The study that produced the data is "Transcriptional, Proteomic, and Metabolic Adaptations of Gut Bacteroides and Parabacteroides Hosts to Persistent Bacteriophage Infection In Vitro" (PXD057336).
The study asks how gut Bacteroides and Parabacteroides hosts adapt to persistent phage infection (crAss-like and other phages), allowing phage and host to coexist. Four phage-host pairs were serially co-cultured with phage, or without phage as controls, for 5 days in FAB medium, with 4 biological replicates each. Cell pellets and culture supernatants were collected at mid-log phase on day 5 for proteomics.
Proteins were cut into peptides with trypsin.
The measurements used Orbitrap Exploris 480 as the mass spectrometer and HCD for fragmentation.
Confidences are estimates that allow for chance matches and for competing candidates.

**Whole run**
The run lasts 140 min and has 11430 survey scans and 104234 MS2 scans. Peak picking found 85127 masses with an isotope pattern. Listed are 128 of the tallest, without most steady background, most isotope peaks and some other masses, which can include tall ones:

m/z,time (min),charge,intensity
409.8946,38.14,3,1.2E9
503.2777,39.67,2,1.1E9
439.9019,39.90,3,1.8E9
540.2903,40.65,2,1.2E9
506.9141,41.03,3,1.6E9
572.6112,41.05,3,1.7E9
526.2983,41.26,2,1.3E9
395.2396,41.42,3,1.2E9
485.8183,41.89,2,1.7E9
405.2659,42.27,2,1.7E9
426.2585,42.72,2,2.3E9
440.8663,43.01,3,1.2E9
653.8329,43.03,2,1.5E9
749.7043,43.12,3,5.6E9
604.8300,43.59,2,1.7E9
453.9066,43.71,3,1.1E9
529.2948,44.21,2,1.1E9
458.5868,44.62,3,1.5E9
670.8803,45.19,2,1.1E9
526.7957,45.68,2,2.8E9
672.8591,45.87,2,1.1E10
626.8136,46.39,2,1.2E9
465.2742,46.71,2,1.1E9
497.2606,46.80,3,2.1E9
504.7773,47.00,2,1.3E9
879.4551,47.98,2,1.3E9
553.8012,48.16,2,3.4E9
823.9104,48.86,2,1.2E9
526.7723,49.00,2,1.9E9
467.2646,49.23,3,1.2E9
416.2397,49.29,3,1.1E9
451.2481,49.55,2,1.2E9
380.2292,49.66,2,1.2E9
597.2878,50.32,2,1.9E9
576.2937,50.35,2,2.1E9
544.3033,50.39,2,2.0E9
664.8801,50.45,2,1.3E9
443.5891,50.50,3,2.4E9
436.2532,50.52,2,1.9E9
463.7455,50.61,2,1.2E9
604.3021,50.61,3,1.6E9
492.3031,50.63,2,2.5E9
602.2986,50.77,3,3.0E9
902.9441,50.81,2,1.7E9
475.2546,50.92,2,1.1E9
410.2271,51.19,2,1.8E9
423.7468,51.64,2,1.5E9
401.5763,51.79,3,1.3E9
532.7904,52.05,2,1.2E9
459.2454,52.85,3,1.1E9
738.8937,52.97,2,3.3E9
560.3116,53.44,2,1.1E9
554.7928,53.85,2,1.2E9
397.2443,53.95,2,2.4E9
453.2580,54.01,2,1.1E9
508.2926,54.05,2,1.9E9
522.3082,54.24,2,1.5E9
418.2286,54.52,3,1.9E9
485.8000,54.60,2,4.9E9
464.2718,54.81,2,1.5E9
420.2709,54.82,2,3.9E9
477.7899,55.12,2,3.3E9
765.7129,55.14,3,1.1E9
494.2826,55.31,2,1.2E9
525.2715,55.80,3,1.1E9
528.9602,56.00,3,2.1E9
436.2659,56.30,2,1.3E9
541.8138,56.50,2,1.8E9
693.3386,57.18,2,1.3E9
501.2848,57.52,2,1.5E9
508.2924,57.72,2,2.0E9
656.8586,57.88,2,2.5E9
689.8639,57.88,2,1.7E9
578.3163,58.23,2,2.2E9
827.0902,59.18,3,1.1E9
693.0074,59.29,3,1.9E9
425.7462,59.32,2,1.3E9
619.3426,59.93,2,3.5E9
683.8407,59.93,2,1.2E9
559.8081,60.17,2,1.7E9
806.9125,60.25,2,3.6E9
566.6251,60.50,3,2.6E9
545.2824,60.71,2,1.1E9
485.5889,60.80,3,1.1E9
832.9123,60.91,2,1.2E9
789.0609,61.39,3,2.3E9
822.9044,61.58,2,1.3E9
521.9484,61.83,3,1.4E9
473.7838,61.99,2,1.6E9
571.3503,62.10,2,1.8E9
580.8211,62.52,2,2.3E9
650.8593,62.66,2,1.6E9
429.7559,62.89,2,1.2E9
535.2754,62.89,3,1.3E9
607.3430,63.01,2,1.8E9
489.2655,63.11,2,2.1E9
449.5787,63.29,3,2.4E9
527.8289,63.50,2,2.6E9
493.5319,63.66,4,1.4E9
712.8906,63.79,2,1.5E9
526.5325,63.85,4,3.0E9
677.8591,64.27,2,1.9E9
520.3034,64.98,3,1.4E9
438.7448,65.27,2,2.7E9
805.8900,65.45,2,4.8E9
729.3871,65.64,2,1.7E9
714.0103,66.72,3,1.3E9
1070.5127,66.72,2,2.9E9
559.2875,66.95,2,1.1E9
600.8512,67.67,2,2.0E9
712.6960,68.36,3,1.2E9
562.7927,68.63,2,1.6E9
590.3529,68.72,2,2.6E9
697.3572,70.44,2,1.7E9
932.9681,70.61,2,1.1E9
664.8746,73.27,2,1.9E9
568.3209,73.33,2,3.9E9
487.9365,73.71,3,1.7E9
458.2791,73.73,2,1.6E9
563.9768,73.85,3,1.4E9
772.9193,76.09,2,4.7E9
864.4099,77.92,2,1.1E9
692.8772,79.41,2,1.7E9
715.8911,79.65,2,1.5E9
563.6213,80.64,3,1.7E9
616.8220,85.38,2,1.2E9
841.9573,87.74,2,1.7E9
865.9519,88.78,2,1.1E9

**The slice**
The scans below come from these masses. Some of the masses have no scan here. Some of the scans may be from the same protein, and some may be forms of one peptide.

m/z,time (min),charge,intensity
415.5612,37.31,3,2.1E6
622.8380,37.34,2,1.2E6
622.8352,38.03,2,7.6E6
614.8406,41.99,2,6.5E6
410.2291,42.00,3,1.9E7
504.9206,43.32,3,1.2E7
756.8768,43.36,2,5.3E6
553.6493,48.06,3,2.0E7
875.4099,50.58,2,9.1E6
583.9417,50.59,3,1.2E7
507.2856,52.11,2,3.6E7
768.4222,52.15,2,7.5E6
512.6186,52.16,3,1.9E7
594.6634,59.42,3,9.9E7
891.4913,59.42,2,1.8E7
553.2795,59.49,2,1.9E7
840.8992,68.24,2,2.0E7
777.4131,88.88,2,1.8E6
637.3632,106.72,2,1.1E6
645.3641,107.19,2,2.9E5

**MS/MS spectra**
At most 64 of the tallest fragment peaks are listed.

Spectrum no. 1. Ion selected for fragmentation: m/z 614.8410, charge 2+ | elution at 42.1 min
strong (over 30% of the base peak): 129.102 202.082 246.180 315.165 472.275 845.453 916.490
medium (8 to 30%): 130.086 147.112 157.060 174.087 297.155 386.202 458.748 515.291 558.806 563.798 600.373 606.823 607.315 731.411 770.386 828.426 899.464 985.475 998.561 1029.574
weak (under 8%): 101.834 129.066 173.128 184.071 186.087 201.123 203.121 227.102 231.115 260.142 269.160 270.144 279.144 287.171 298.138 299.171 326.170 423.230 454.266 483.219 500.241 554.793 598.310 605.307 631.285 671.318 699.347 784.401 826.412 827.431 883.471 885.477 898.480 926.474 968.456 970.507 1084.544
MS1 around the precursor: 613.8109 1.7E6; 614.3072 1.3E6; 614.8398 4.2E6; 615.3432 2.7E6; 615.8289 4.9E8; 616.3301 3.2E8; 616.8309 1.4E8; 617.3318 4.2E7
Fragment ions:
147.11 → y(1) +K
885.48 → y(8)
998.56 → y(9) +L
231.12 → b(2) +MV
129.10 → y(1)-H2O
130.09 → y(1)-NH3
270.14 → y(5)-H2O 2+
203.12 → a(2)
Peptide matches:
1) MVLATRPPESK (90%)
Apparently also in the isolation window: NSLANMKPEVK [z=2] - b(2) 202.08, y(2) 246.18, b(3) 315.17, b(4) 386.20, y(4) 472.28, y(5) 600.37, b(6) 631.29, y(6) 731.41, y(7) 845.45, y(8) 916.49, b(9) 985.48, y(9) 1029.57, b(10) 1084.54

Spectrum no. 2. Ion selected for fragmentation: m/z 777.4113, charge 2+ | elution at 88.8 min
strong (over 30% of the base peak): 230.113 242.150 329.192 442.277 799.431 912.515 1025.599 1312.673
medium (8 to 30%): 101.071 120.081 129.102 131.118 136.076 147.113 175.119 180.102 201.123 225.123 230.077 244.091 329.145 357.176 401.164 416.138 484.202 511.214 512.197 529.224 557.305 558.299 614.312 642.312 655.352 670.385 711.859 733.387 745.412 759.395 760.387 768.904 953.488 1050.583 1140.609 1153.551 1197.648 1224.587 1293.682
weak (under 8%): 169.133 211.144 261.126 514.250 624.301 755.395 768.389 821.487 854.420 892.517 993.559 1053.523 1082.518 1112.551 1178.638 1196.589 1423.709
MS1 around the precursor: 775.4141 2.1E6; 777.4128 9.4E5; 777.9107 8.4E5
Fragment ions:
175.12 → y(1) +R
329.19 → y(3) +PG
442.28 → y(4) +I
557.31 → y(5) +D
670.39 → y(6) +I
799.43 → y(7) +E
912.52 → y(8) +I
1025.60 → y(9) +I
1197.65 → y(11) +GD
1312.67 → y(12) +D
242.15 → b(2) +IQ
357.18 → b(3) +D
529.22 → b(5) +GD
642.31 → b(6) +I
755.40 → b(7) +I
1112.55 → b(10) +EID
1423.71 → y(13)-NH3
711.86 → y(13)-H2O 2+
225.12 → b(2)-NH3
511.21 → b(5)-H2O
512.20 → b(5)-NH3
624.30 → b(6)-H2O
614.31 → a(6)
768.90 → p-NH3 2+
211.14 → internal-IP
244.09 → internal-QD
401.16 → internal-DGDI
416.14 → internal-QDGD
101.07 → Imm-Q
Peptide matches:
1) IQDGDIIEIDIPGR (99%)

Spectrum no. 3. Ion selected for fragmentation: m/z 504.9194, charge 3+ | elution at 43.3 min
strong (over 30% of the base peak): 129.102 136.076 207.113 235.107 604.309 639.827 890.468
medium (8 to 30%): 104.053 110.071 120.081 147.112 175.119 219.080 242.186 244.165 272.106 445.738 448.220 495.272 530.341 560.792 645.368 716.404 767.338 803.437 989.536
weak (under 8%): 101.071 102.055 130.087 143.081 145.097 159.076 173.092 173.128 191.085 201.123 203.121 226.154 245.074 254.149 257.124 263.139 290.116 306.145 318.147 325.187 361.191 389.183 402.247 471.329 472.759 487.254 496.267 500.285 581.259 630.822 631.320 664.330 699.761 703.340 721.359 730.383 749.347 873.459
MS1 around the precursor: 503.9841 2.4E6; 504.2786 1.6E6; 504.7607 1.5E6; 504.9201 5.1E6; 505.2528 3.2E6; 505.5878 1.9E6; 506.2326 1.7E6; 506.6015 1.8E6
Fragment ions:
175.12 → y(1) +R
402.25 → y(4) +GAV
530.34 → y(5) +K
645.37 → y(6) +D
716.40 → y(7) +A
803.44 → y(8) +S
890.47 → y(9) +S
445.74 → y(9) 2+
989.54 → y(10) +V
495.27 → y(10) 2+
560.79 → y(11) 2+ +M
604.31 → y(12) 2+ +S
639.83 → y(13) 2+ +A
721.36 → y(14) 2+ +Y
235.11 → b(2) +AY
306.15 → b(3) +A
630.82 → y(13)-H2O 2+
207.11 → a(2)
159.08 → internal-AS
191.09 → internal-SM-CO
219.08 → internal-SM
272.11 → internal-ASM-H2O
290.12 → internal-ASM
318.15 → internal-SMV
389.18 → internal-ASMV
104.05 → Imm-M
136.08 → Imm-Y
631.32 → y(13)-H2O 2+ M+1
Peptide matches:
1) AYASMVSSADKGAVR (99%)

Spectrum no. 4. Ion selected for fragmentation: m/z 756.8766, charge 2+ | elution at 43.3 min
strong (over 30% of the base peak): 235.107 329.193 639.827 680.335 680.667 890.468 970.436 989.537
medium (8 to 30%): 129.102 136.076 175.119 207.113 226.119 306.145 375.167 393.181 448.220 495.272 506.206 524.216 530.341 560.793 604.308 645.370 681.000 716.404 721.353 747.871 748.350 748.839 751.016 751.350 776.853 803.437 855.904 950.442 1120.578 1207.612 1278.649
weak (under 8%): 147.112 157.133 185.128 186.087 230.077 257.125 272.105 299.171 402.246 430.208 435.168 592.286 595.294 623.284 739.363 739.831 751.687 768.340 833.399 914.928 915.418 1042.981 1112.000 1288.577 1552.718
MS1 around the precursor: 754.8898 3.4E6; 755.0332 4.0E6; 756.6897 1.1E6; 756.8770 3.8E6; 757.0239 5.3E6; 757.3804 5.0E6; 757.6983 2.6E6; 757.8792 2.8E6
Same neutral mass as scan 3, at another charge and at about the same time. Recurring here: that scan's y(8), y(9), y(10), y(10) 2+, y(11) 2+, y(12) 2+, y(13) 2+ and y(14) 2+.
Fragment ions:
175.12 → y(1) +R
402.25 → y(4) +GAV
530.34 → y(5) +K
645.37 → y(6) +D
716.40 → y(7) +A
803.44 → y(8) +S
890.47 → y(9) +S
989.54 → y(10) +V
495.27 → y(10) 2+
1120.58 → y(11) +M
560.79 → y(11) 2+
1207.61 → y(12) +S
604.31 → y(12) 2+
1278.65 → y(13) +A
639.83 → y(13) 2+
721.35 → y(14) 2+ +Y
235.11 → b(2) +AY
306.15 → b(3) +A
393.18 → b(4) +S
524.22 → b(5) +M
623.28 → b(6) +V
375.17 → b(4)-H2O
506.21 → b(5)-H2O
207.11 → a(2)
595.29 → a(6)
747.87 → p-H2O 2+
136.08 → Imm-Y
Peptide matches:
1) AYASMVSSADKGAVR (99%)

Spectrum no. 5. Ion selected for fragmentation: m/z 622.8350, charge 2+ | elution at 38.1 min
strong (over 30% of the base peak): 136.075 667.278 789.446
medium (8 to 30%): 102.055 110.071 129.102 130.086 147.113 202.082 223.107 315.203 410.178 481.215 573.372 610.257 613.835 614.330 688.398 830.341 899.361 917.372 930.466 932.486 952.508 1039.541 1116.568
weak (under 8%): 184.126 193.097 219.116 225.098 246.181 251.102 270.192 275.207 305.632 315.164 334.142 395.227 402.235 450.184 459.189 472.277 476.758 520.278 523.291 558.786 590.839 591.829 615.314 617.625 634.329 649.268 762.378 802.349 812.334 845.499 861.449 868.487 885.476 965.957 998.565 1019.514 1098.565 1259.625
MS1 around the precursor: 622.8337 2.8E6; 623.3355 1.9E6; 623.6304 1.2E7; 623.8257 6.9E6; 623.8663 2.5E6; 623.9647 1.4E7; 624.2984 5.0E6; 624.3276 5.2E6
Against scan 1, this peptide measures about 15.99 Da heavier. Recurring here: that scan's y(1), y(8) and y(9).
Fragment ions:
147.11 → y(1) +K
885.48 → y(8)
998.57 → y(9) +L
1098.57 → b(10)
129.10 → y(1)-H2O
130.09 → y(1)-NH3
219.12 → a(2)
590.84 → p-CH4SO 2+
613.84 → p-H2O 2+
614.33 → p-NH3 2+
102.06 → Imm-E
Peptide matches:
1) M(ox)VLATRPPESK (75%)
Apparently also in the isolation window: NSLANM(ox)KPEVK [z=2] - b(2) 202.08, y(2) 246.18, b(3) 315.16, y(4) 472.28, y(7) 861.45, y(8) 932.49

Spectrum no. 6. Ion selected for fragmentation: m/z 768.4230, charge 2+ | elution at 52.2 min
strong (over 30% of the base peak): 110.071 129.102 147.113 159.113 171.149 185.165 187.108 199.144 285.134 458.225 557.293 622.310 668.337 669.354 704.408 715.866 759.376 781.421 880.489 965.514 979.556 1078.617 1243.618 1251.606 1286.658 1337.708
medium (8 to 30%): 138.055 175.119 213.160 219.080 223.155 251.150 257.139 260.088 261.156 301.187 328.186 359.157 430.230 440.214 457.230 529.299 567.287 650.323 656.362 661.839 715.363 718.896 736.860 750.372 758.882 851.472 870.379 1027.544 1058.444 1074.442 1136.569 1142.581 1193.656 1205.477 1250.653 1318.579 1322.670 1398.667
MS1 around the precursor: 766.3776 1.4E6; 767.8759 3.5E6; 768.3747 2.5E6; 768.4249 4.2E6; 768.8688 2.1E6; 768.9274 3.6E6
Fragment ions:
147.11 → y(1) +K
301.19 → y(3) +GP
430.23 → y(4) +E
567.29 → y(5) +H
668.34 → y(6) +T
781.42 → y(7) +I
880.49 → y(8) +V
979.56 → y(9) +V
1078.62 → y(10) +V
1193.66 → y(11) +D
1337.71 → y(13) +SG
669.35 → y(13) 2+
718.90 → y(14) 2+ +V
199.14 → b(2) +VV
458.23 → b(5) +SGD
557.29 → b(6) +V
656.36 → b(7) +V
129.10 → y(1)-H2O
650.32 → y(6)-H2O
440.21 → b(5)-H2O
171.15 → a(2)
529.30 → a(6)
159.11 → internal-VS-CO
185.17 → internal-VI-CO
187.11 → internal-VS
213.16 → internal-VI
260.09 → internal-SGD
359.16 → internal-VSGD
110.07 → Imm-H
Peptide matches:
1) VVSGDVVVITHEGPK (99%)

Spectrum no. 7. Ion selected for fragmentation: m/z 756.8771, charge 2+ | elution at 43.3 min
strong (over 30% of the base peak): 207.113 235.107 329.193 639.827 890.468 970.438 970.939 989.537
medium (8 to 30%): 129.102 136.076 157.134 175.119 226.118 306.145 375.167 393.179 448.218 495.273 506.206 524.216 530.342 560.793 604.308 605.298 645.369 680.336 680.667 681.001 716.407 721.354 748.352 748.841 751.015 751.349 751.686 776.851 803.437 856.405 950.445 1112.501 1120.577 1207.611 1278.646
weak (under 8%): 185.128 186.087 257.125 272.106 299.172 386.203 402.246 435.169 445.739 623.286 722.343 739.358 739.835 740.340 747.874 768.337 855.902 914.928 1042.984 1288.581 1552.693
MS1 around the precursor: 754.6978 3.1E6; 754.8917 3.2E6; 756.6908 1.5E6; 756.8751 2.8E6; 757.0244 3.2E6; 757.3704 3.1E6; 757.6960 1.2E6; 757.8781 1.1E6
Same precursor as scan 4 and at about the same time. Shared peaks include scan 4's y(10) 2+, y(11), y(11) 2+, y(12), y(12) 2+, y(13), y(13) 2+ and y(14) 2+.
Fragment ions:
175.12 → y(1) +R
402.25 → y(4) +GAV
530.34 → y(5) +K
645.37 → y(6) +D
716.41 → y(7) +A
803.44 → y(8) +S
890.47 → y(9) +S
445.74 → y(9) 2+
989.54 → y(10) +V
495.27 → y(10) 2+
1120.58 → y(11) +M
560.79 → y(11) 2+
1207.61 → y(12) +S
604.31 → y(12) 2+
1278.65 → y(13) +A
639.83 → y(13) 2+
721.35 → y(14) 2+ +Y
235.11 → b(2) +AY
306.15 → b(3) +A
393.18 → b(4) +S
524.22 → b(5) +M
623.29 → b(6) +V
375.17 → b(4)-H2O
506.21 → b(5)-H2O
207.11 → a(2)
747.87 → p-H2O 2+
136.08 → Imm-Y
Peptide matches:
1) AYASMVSSADKGAVR (99%)

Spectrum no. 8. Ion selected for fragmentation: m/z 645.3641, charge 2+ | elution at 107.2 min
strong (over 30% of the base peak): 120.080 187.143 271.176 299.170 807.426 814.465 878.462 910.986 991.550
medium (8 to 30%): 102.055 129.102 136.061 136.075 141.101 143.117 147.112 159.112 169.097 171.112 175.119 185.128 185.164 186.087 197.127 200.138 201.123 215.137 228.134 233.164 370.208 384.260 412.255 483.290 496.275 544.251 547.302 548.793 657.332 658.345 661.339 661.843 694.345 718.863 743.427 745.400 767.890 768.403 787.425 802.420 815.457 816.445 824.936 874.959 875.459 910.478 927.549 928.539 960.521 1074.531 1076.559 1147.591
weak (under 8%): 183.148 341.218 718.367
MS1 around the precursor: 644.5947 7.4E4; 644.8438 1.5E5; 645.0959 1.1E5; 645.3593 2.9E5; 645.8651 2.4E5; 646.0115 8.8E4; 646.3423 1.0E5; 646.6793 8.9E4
Fragment ions:
147.11 → y(1) +K
547.30 → y(5)
694.35 → y(6) +M(ox)
807.43 → y(7) +I
878.46 → y(8) +A
991.55 → y(9) +I
496.28 → y(9) 2+
186.09 → b(3) +AGG
299.17 → b(4) +I
412.26 → b(5) +I
483.29 → b(6) +A
129.10 → y(1)-H2O
200.14 → y(2)-H2O
201.12 → y(2)-NH3
743.43 → y(7)-CH4SO
814.47 → y(8)-CH4SO
927.55 → y(9)-CH4SO
271.18 → a(4)
384.26 → a(5)
228.13 → internal-GGI
341.22 → internal-GGII
102.06 → Imm-E
Peptide matches:
1) AGGIIAIM(ox)SELAK (90%)

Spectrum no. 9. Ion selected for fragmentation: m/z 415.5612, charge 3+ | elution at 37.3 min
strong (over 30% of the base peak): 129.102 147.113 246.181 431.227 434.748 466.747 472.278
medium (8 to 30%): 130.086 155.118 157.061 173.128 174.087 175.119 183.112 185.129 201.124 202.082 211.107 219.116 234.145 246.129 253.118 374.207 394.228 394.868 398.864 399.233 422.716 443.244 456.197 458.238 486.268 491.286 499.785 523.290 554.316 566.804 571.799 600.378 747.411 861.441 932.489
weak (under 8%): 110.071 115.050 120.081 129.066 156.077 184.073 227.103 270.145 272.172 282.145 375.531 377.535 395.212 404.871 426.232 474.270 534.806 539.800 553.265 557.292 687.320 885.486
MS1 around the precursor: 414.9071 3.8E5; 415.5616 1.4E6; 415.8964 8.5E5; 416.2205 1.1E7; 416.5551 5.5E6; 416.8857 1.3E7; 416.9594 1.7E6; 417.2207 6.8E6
Fragment ions:
147.11 → y(1) +K
234.15 → y(2) +S
557.29 → y(5) +PPE
885.49 → y(8) +ATR
443.24 → y(8) 2+
499.79 → y(9) 2+ +L
431.23 → b(4)
129.10 → y(1)-H2O
130.09 → y(1)-NH3
270.15 → y(5)-H2O 2+
183.11 → b(2)-CH4SO
219.12 → a(2)
394.23 → p-CH4SO 3+
Peptide matches:
1) M(ox)VLATRPPESK (99%)

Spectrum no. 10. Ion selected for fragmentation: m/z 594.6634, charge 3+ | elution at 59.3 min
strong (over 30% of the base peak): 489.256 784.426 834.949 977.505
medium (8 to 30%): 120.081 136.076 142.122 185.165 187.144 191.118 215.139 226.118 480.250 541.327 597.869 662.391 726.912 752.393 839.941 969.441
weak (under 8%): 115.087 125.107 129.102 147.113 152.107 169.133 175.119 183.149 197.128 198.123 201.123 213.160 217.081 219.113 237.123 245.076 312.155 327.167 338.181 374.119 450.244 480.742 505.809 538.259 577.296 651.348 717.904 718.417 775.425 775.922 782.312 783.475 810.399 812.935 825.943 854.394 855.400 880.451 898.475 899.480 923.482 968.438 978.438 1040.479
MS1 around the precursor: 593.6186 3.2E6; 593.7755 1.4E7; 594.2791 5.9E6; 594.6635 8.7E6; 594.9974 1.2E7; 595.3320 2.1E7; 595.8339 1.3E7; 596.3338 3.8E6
Fragment ions:
175.12 → y(1) +R
783.48 → y(7)
505.81 → y(9) 2+ +AR
541.33 → y(10) 2+ +A
597.87 → y(11) 2+ +L
662.39 → y(12) 2+ +E
726.91 → y(13) 2+ +E
784.43 → y(14) 2+ +D
834.95 → y(15) 2+ +T
215.14 → b(2) +LT
717.90 → y(13)-H2O 2+
775.43 → y(14)-H2O 2+
825.94 → y(15)-H2O 2+
197.13 → b(2)-H2O
312.16 → b(3)-H2O
187.14 → a(2)
201.12 → internal-VT
217.08 → internal-TD
245.08 → internal-DE
374.12 → internal-DEE
775.92 → y(14)-H2O 2+ M+1
Peptide matches:
1) LTDEELAARPITPVTR (99%)
Apparently also in the isolation window: VIPQTLAEYR [z=2] - b(2) 213.16, y(2) 338.18, y(4) 538.26, y(5) 651.35, y(6) 752.39, y(7) 880.45, y(8) 977.51

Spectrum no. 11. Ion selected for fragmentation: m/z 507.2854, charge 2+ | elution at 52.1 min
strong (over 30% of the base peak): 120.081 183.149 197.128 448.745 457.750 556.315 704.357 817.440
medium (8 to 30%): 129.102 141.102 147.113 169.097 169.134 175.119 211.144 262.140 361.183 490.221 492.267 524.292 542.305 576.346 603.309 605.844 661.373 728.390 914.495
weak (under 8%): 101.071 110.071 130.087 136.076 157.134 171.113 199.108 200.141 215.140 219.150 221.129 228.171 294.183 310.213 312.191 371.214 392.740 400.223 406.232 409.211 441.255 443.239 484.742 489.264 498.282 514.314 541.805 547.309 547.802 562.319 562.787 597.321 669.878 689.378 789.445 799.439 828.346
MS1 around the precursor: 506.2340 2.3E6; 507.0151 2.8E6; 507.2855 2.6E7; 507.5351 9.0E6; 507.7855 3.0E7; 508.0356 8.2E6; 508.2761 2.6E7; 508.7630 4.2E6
Fragment ions:
175.12 → y(1) +R
361.18 → y(3) +GE
490.22 → y(4) +E
603.31 → y(5) +I
704.36 → y(6) +T
817.44 → y(7) +L
914.50 → y(8) +P
457.75 → y(8) 2+
197.13 → b(2) +VP
310.21 → b(3) +L
400.22 → y(7)-H2O 2+
448.75 → y(8)-H2O 2+
169.13 → a(2)
498.28 → p-H2O 2+
183.15 → internal-PL-CO
211.14 → internal-PL
215.14 → internal-LT
294.18 → internal-PLT-H2O
312.19 → internal-PLT
Peptide matches:
1) VPLTIEGER (99%)

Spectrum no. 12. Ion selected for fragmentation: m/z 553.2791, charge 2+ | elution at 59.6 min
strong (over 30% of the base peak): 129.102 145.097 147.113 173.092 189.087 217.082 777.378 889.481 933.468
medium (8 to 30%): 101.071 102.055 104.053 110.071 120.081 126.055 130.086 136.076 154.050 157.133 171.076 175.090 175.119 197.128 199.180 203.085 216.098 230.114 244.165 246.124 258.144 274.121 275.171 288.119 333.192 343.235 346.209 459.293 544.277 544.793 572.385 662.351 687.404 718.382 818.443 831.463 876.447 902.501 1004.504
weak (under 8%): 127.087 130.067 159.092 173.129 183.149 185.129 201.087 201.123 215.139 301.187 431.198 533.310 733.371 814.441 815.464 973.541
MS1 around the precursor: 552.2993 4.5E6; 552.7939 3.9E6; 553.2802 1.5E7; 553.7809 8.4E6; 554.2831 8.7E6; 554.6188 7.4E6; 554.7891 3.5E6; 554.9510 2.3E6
Fragment ions:
147.11 → y(1) +K
333.19 → y(2) +W
533.31 → y(4) +SI
662.35 → y(5) +E
777.38 → y(6) +D
876.45 → y(7) +V
933.47 → y(8) +G
1004.50 → y(9) +A
173.09 → b(2) +TA
230.11 → b(3) +G
129.10 → y(1)-H2O
130.09 → y(1)-NH3
145.10 → a(2)
544.28 → p-H2O 2+
102.06 → Imm-E
159.09 → Imm-W
Peptide matches:
1) TAGVDESIWK (99%)
Apparently also in the isolation window: MAALM(ox)EVPVK [z=2] - b(2) 203.09, b(3) 274.12, y(3) 343.24, y(6) 718.38, y(7) 831.46, y(8) 902.50, y(9) 973.54

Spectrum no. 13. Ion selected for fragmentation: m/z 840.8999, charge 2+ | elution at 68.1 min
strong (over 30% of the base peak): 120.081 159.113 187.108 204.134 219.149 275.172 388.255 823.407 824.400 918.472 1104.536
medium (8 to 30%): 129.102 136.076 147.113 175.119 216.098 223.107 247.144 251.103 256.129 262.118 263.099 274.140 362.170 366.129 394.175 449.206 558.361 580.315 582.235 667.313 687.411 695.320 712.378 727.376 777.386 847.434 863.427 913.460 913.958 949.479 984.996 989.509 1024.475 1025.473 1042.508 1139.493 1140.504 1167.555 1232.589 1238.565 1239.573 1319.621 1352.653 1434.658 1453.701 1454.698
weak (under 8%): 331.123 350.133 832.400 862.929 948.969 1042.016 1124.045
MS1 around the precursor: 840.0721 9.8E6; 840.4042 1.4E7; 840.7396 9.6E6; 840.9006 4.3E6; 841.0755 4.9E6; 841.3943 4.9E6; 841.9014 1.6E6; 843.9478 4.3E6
Fragment ions:
147.11 → y(1) +K
204.13 → y(2) +G
275.17 → y(3) +A
388.26 → y(4) +L
558.36 → y(6) +GI
687.41 → y(7) +E
847.43 → y(8) +C(cam)
918.47 → y(9) +A
989.51 → y(10) +A
1104.54 → y(11) +D
1232.59 → y(12) +Q
1319.62 → y(13) +S
1434.66 → y(14) +D
247.14 → b(2) +VF
362.17 → b(3) +D
449.21 → b(4) +S
129.10 → y(1)-H2O
187.11 → y(2)-NH3
219.15 → a(2)
216.10 → internal-SQ
331.12 → internal-DSQ
350.13 → internal-FDS
120.08 → Imm-F
Peptide matches:
1) VFDSQDAAC(cam)EGILAGK (99%)
Apparently also in the isolation window: SVSYDAATGTLTIVDSNDKSVSC(cam)K [z=3] - b(3) 274.14, y(3) 394.18, y(9) 1024.48, y(10) 1139.49, b(12) 1167.56, y(11) 1238.57

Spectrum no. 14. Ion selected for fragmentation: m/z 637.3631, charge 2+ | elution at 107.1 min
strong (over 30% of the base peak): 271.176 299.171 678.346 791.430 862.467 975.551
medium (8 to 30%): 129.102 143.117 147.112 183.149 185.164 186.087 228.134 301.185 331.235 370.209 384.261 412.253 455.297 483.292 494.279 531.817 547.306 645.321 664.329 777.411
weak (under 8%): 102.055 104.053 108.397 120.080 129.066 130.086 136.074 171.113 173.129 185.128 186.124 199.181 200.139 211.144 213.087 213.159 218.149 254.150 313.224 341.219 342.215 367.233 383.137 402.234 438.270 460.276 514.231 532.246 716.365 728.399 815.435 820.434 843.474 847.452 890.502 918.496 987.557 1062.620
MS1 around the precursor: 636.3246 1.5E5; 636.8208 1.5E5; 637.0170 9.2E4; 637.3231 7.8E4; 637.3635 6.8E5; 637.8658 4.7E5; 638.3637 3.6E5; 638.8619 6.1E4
Relative to scan 8, this peptide measures about 16.00 Da lighter. The peaks in common include that scan's b(3), b(4), b(5), b(6), y(1) and y(5). Moved by the same mass: that scan's y(6) to 678.35, y(7) to 791.43, y(8) to 862.47, y(9) to 975.55.
Fragment ions:
147.11 → y(1) +K
218.15 → y(2) +A
331.24 → y(3) +L
460.28 → y(4) +E
547.31 → y(5) +S
678.35 → y(6) +M
791.43 → y(7) +I
862.47 → y(8) +A
975.55 → y(9) +I
129.07 → b(2) +AG
186.09 → b(3) +G
299.17 → b(4) +I
412.25 → b(5) +I
483.29 → b(6) +A
129.10 → y(1)-H2O
130.09 → y(1)-NH3
200.14 → y(2)-H2O
313.22 → y(3)-H2O
271.18 → a(4)
384.26 → a(5)
455.30 → a(6)
143.12 → internal-GI-CO
171.11 → internal-GI
185.13 → internal-IA
228.13 → internal-GGI
341.22 → internal-GGII
102.06 → Imm-E
104.05 → Imm-M
Peptide matches:
1) AGGIIAIMSELAK (99%)

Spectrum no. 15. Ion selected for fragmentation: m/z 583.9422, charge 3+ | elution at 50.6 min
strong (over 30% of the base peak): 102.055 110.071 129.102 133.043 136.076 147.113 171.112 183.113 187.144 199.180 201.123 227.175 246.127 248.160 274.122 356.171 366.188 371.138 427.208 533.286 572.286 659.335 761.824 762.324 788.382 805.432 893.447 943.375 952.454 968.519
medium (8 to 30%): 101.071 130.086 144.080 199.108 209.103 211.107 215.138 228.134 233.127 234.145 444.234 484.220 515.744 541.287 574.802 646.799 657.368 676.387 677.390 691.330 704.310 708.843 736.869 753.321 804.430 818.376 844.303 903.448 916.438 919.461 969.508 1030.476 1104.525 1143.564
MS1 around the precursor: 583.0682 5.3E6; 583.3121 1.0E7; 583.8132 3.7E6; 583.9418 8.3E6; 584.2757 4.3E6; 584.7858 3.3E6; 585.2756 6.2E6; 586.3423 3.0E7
Fragment ions:
147.11 → y(1) +K
1104.53 → y(9)
646.80 → y(11) 2+ +GM
704.31 → y(12) 2+ +D
761.82 → y(13) 2+ +D
227.18 → b(2) +LL
129.10 → y(1)-H2O
130.09 → y(1)-NH3
199.18 → a(2)
102.06 → Imm-E
762.32 → y(13) 2+ M+1
Peptide matches:
1) LLDDGMTENDDRNLK via the M+1 peak (90%)

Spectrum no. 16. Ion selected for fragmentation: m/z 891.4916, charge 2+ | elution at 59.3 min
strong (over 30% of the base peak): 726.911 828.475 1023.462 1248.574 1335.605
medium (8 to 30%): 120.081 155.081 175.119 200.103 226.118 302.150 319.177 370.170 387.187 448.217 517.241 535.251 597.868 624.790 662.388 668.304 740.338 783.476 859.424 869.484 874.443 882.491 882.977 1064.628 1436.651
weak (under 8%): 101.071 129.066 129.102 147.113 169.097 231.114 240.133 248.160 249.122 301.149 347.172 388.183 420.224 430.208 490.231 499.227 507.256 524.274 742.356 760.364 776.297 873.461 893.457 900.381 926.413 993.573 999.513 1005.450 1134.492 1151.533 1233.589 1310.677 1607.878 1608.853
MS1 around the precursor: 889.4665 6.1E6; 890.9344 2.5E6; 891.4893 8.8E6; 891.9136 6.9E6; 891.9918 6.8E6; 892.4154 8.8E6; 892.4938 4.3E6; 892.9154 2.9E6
The same neutral mass as scan 10, at another charge and at about the same time. Recurring here: scan 10's y(1), y(7), y(11) 2+, y(12) 2+ and y(13) 2+.
Fragment ions:
175.12 → y(1) +R
783.48 → y(7)
597.87 → y(11) 2+
662.39 → y(12) 2+ +E
726.91 → y(13) 2+ +E
999.51 → b(9)
1310.68 → b(12) +PIT
1607.88 → b(15) +PVT
993.57 → y(9)-NH3
1064.63 → y(10)-NH3
882.49 → p-H2O 2+
882.98 → p-NH3 2+
Peptide matches:
1) LTDEELAARPITPVTR (90%)
Apparently also in the isolation window: GAAFTSPQPGESEFETK [z=2] - b(2) 129.07, y(1) 147.11, b(3) 200.10, y(2) 248.16, b(4) 347.17, b(5) 448.22, y(4) 524.27, b(6) 535.25, b(8) 760.36, y(8) 926.41, y(9) 1023.46, y(11) 1248.57, y(12) 1335.61, y(13) 1436.65

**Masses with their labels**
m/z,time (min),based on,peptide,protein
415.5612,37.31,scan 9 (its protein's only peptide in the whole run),M(ox)VLATRPPESK,Colicin uptake protein TolR (A0A6N2XGI1) (rests on one peptide)
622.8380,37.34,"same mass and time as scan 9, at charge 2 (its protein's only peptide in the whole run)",M(ox)VLATRPPESK,Colicin uptake protein TolR (A0A6N2XGI1) (rests on one peptide)
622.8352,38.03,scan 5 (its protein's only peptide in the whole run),M(ox)VLATRPPESK (uncertain),"Colicin uptake protein TolR (A0A6N2XGI1), if the peptide is right (rests on one peptide)"
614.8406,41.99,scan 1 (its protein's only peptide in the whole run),MVLATRPPESK,Colicin uptake protein TolR (A0A6N2XGI1) (rests on one peptide)
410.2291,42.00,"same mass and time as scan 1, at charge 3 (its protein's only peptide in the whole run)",MVLATRPPESK,Colicin uptake protein TolR (A0A6N2XGI1) (rests on one peptide)
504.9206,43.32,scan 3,AYASMVSSADKGAVR,ilvD
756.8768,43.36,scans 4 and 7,AYASMVSSADKGAVR,ilvD
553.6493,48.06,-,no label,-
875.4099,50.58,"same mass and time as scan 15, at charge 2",LLDDGMTENDDRNLK via the M+1 peak,Calx-beta domain-containing protein (A0A415NCM9)
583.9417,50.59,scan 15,LLDDGMTENDDRNLK via the M+1 peak,Calx-beta domain-containing protein (A0A415NCM9)
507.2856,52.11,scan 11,VPLTIEGER,Calx-beta domain-containing protein (A0A415NCM9)
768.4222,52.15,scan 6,VVSGDVVVITHEGPK,ilvD
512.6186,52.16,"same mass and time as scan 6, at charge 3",VVSGDVVVITHEGPK,ilvD
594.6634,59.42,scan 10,LTDEELAARPITPVTR,ilvD
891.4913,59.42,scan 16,LTDEELAARPITPVTR,ilvD
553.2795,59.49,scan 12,TAGVDESIWK,ilvD
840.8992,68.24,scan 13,VFDSQDAAC(cam)EGILAGK,ilvD
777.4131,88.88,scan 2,IQDGDIIEIDIPGR,ilvD
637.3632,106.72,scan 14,AGGIIAIMSELAK,ilvD
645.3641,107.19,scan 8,AGGIIAIM(ox)SELAK,ilvD

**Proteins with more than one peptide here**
- Scans 2, 3, 4, 6, 7, 8, 10, 12, 13, 14 and 16: 7 peptides of Dihydroxy-acid dehydratase (ilvD, A0A6N2R931, Bacteroides intestinalis). These scans cover residues 326-338, 436-445, 452-482, 539-552, 558-573 and 583-597 of its 600 residues.
- Scans 11 and 15: 2 peptides of Calx-beta domain-containing protein (DWZ95_06085, A0A415NCM9, Bacteroides intestinalis). These scans cover residues 51-59 and 103-117 of its 291 residues.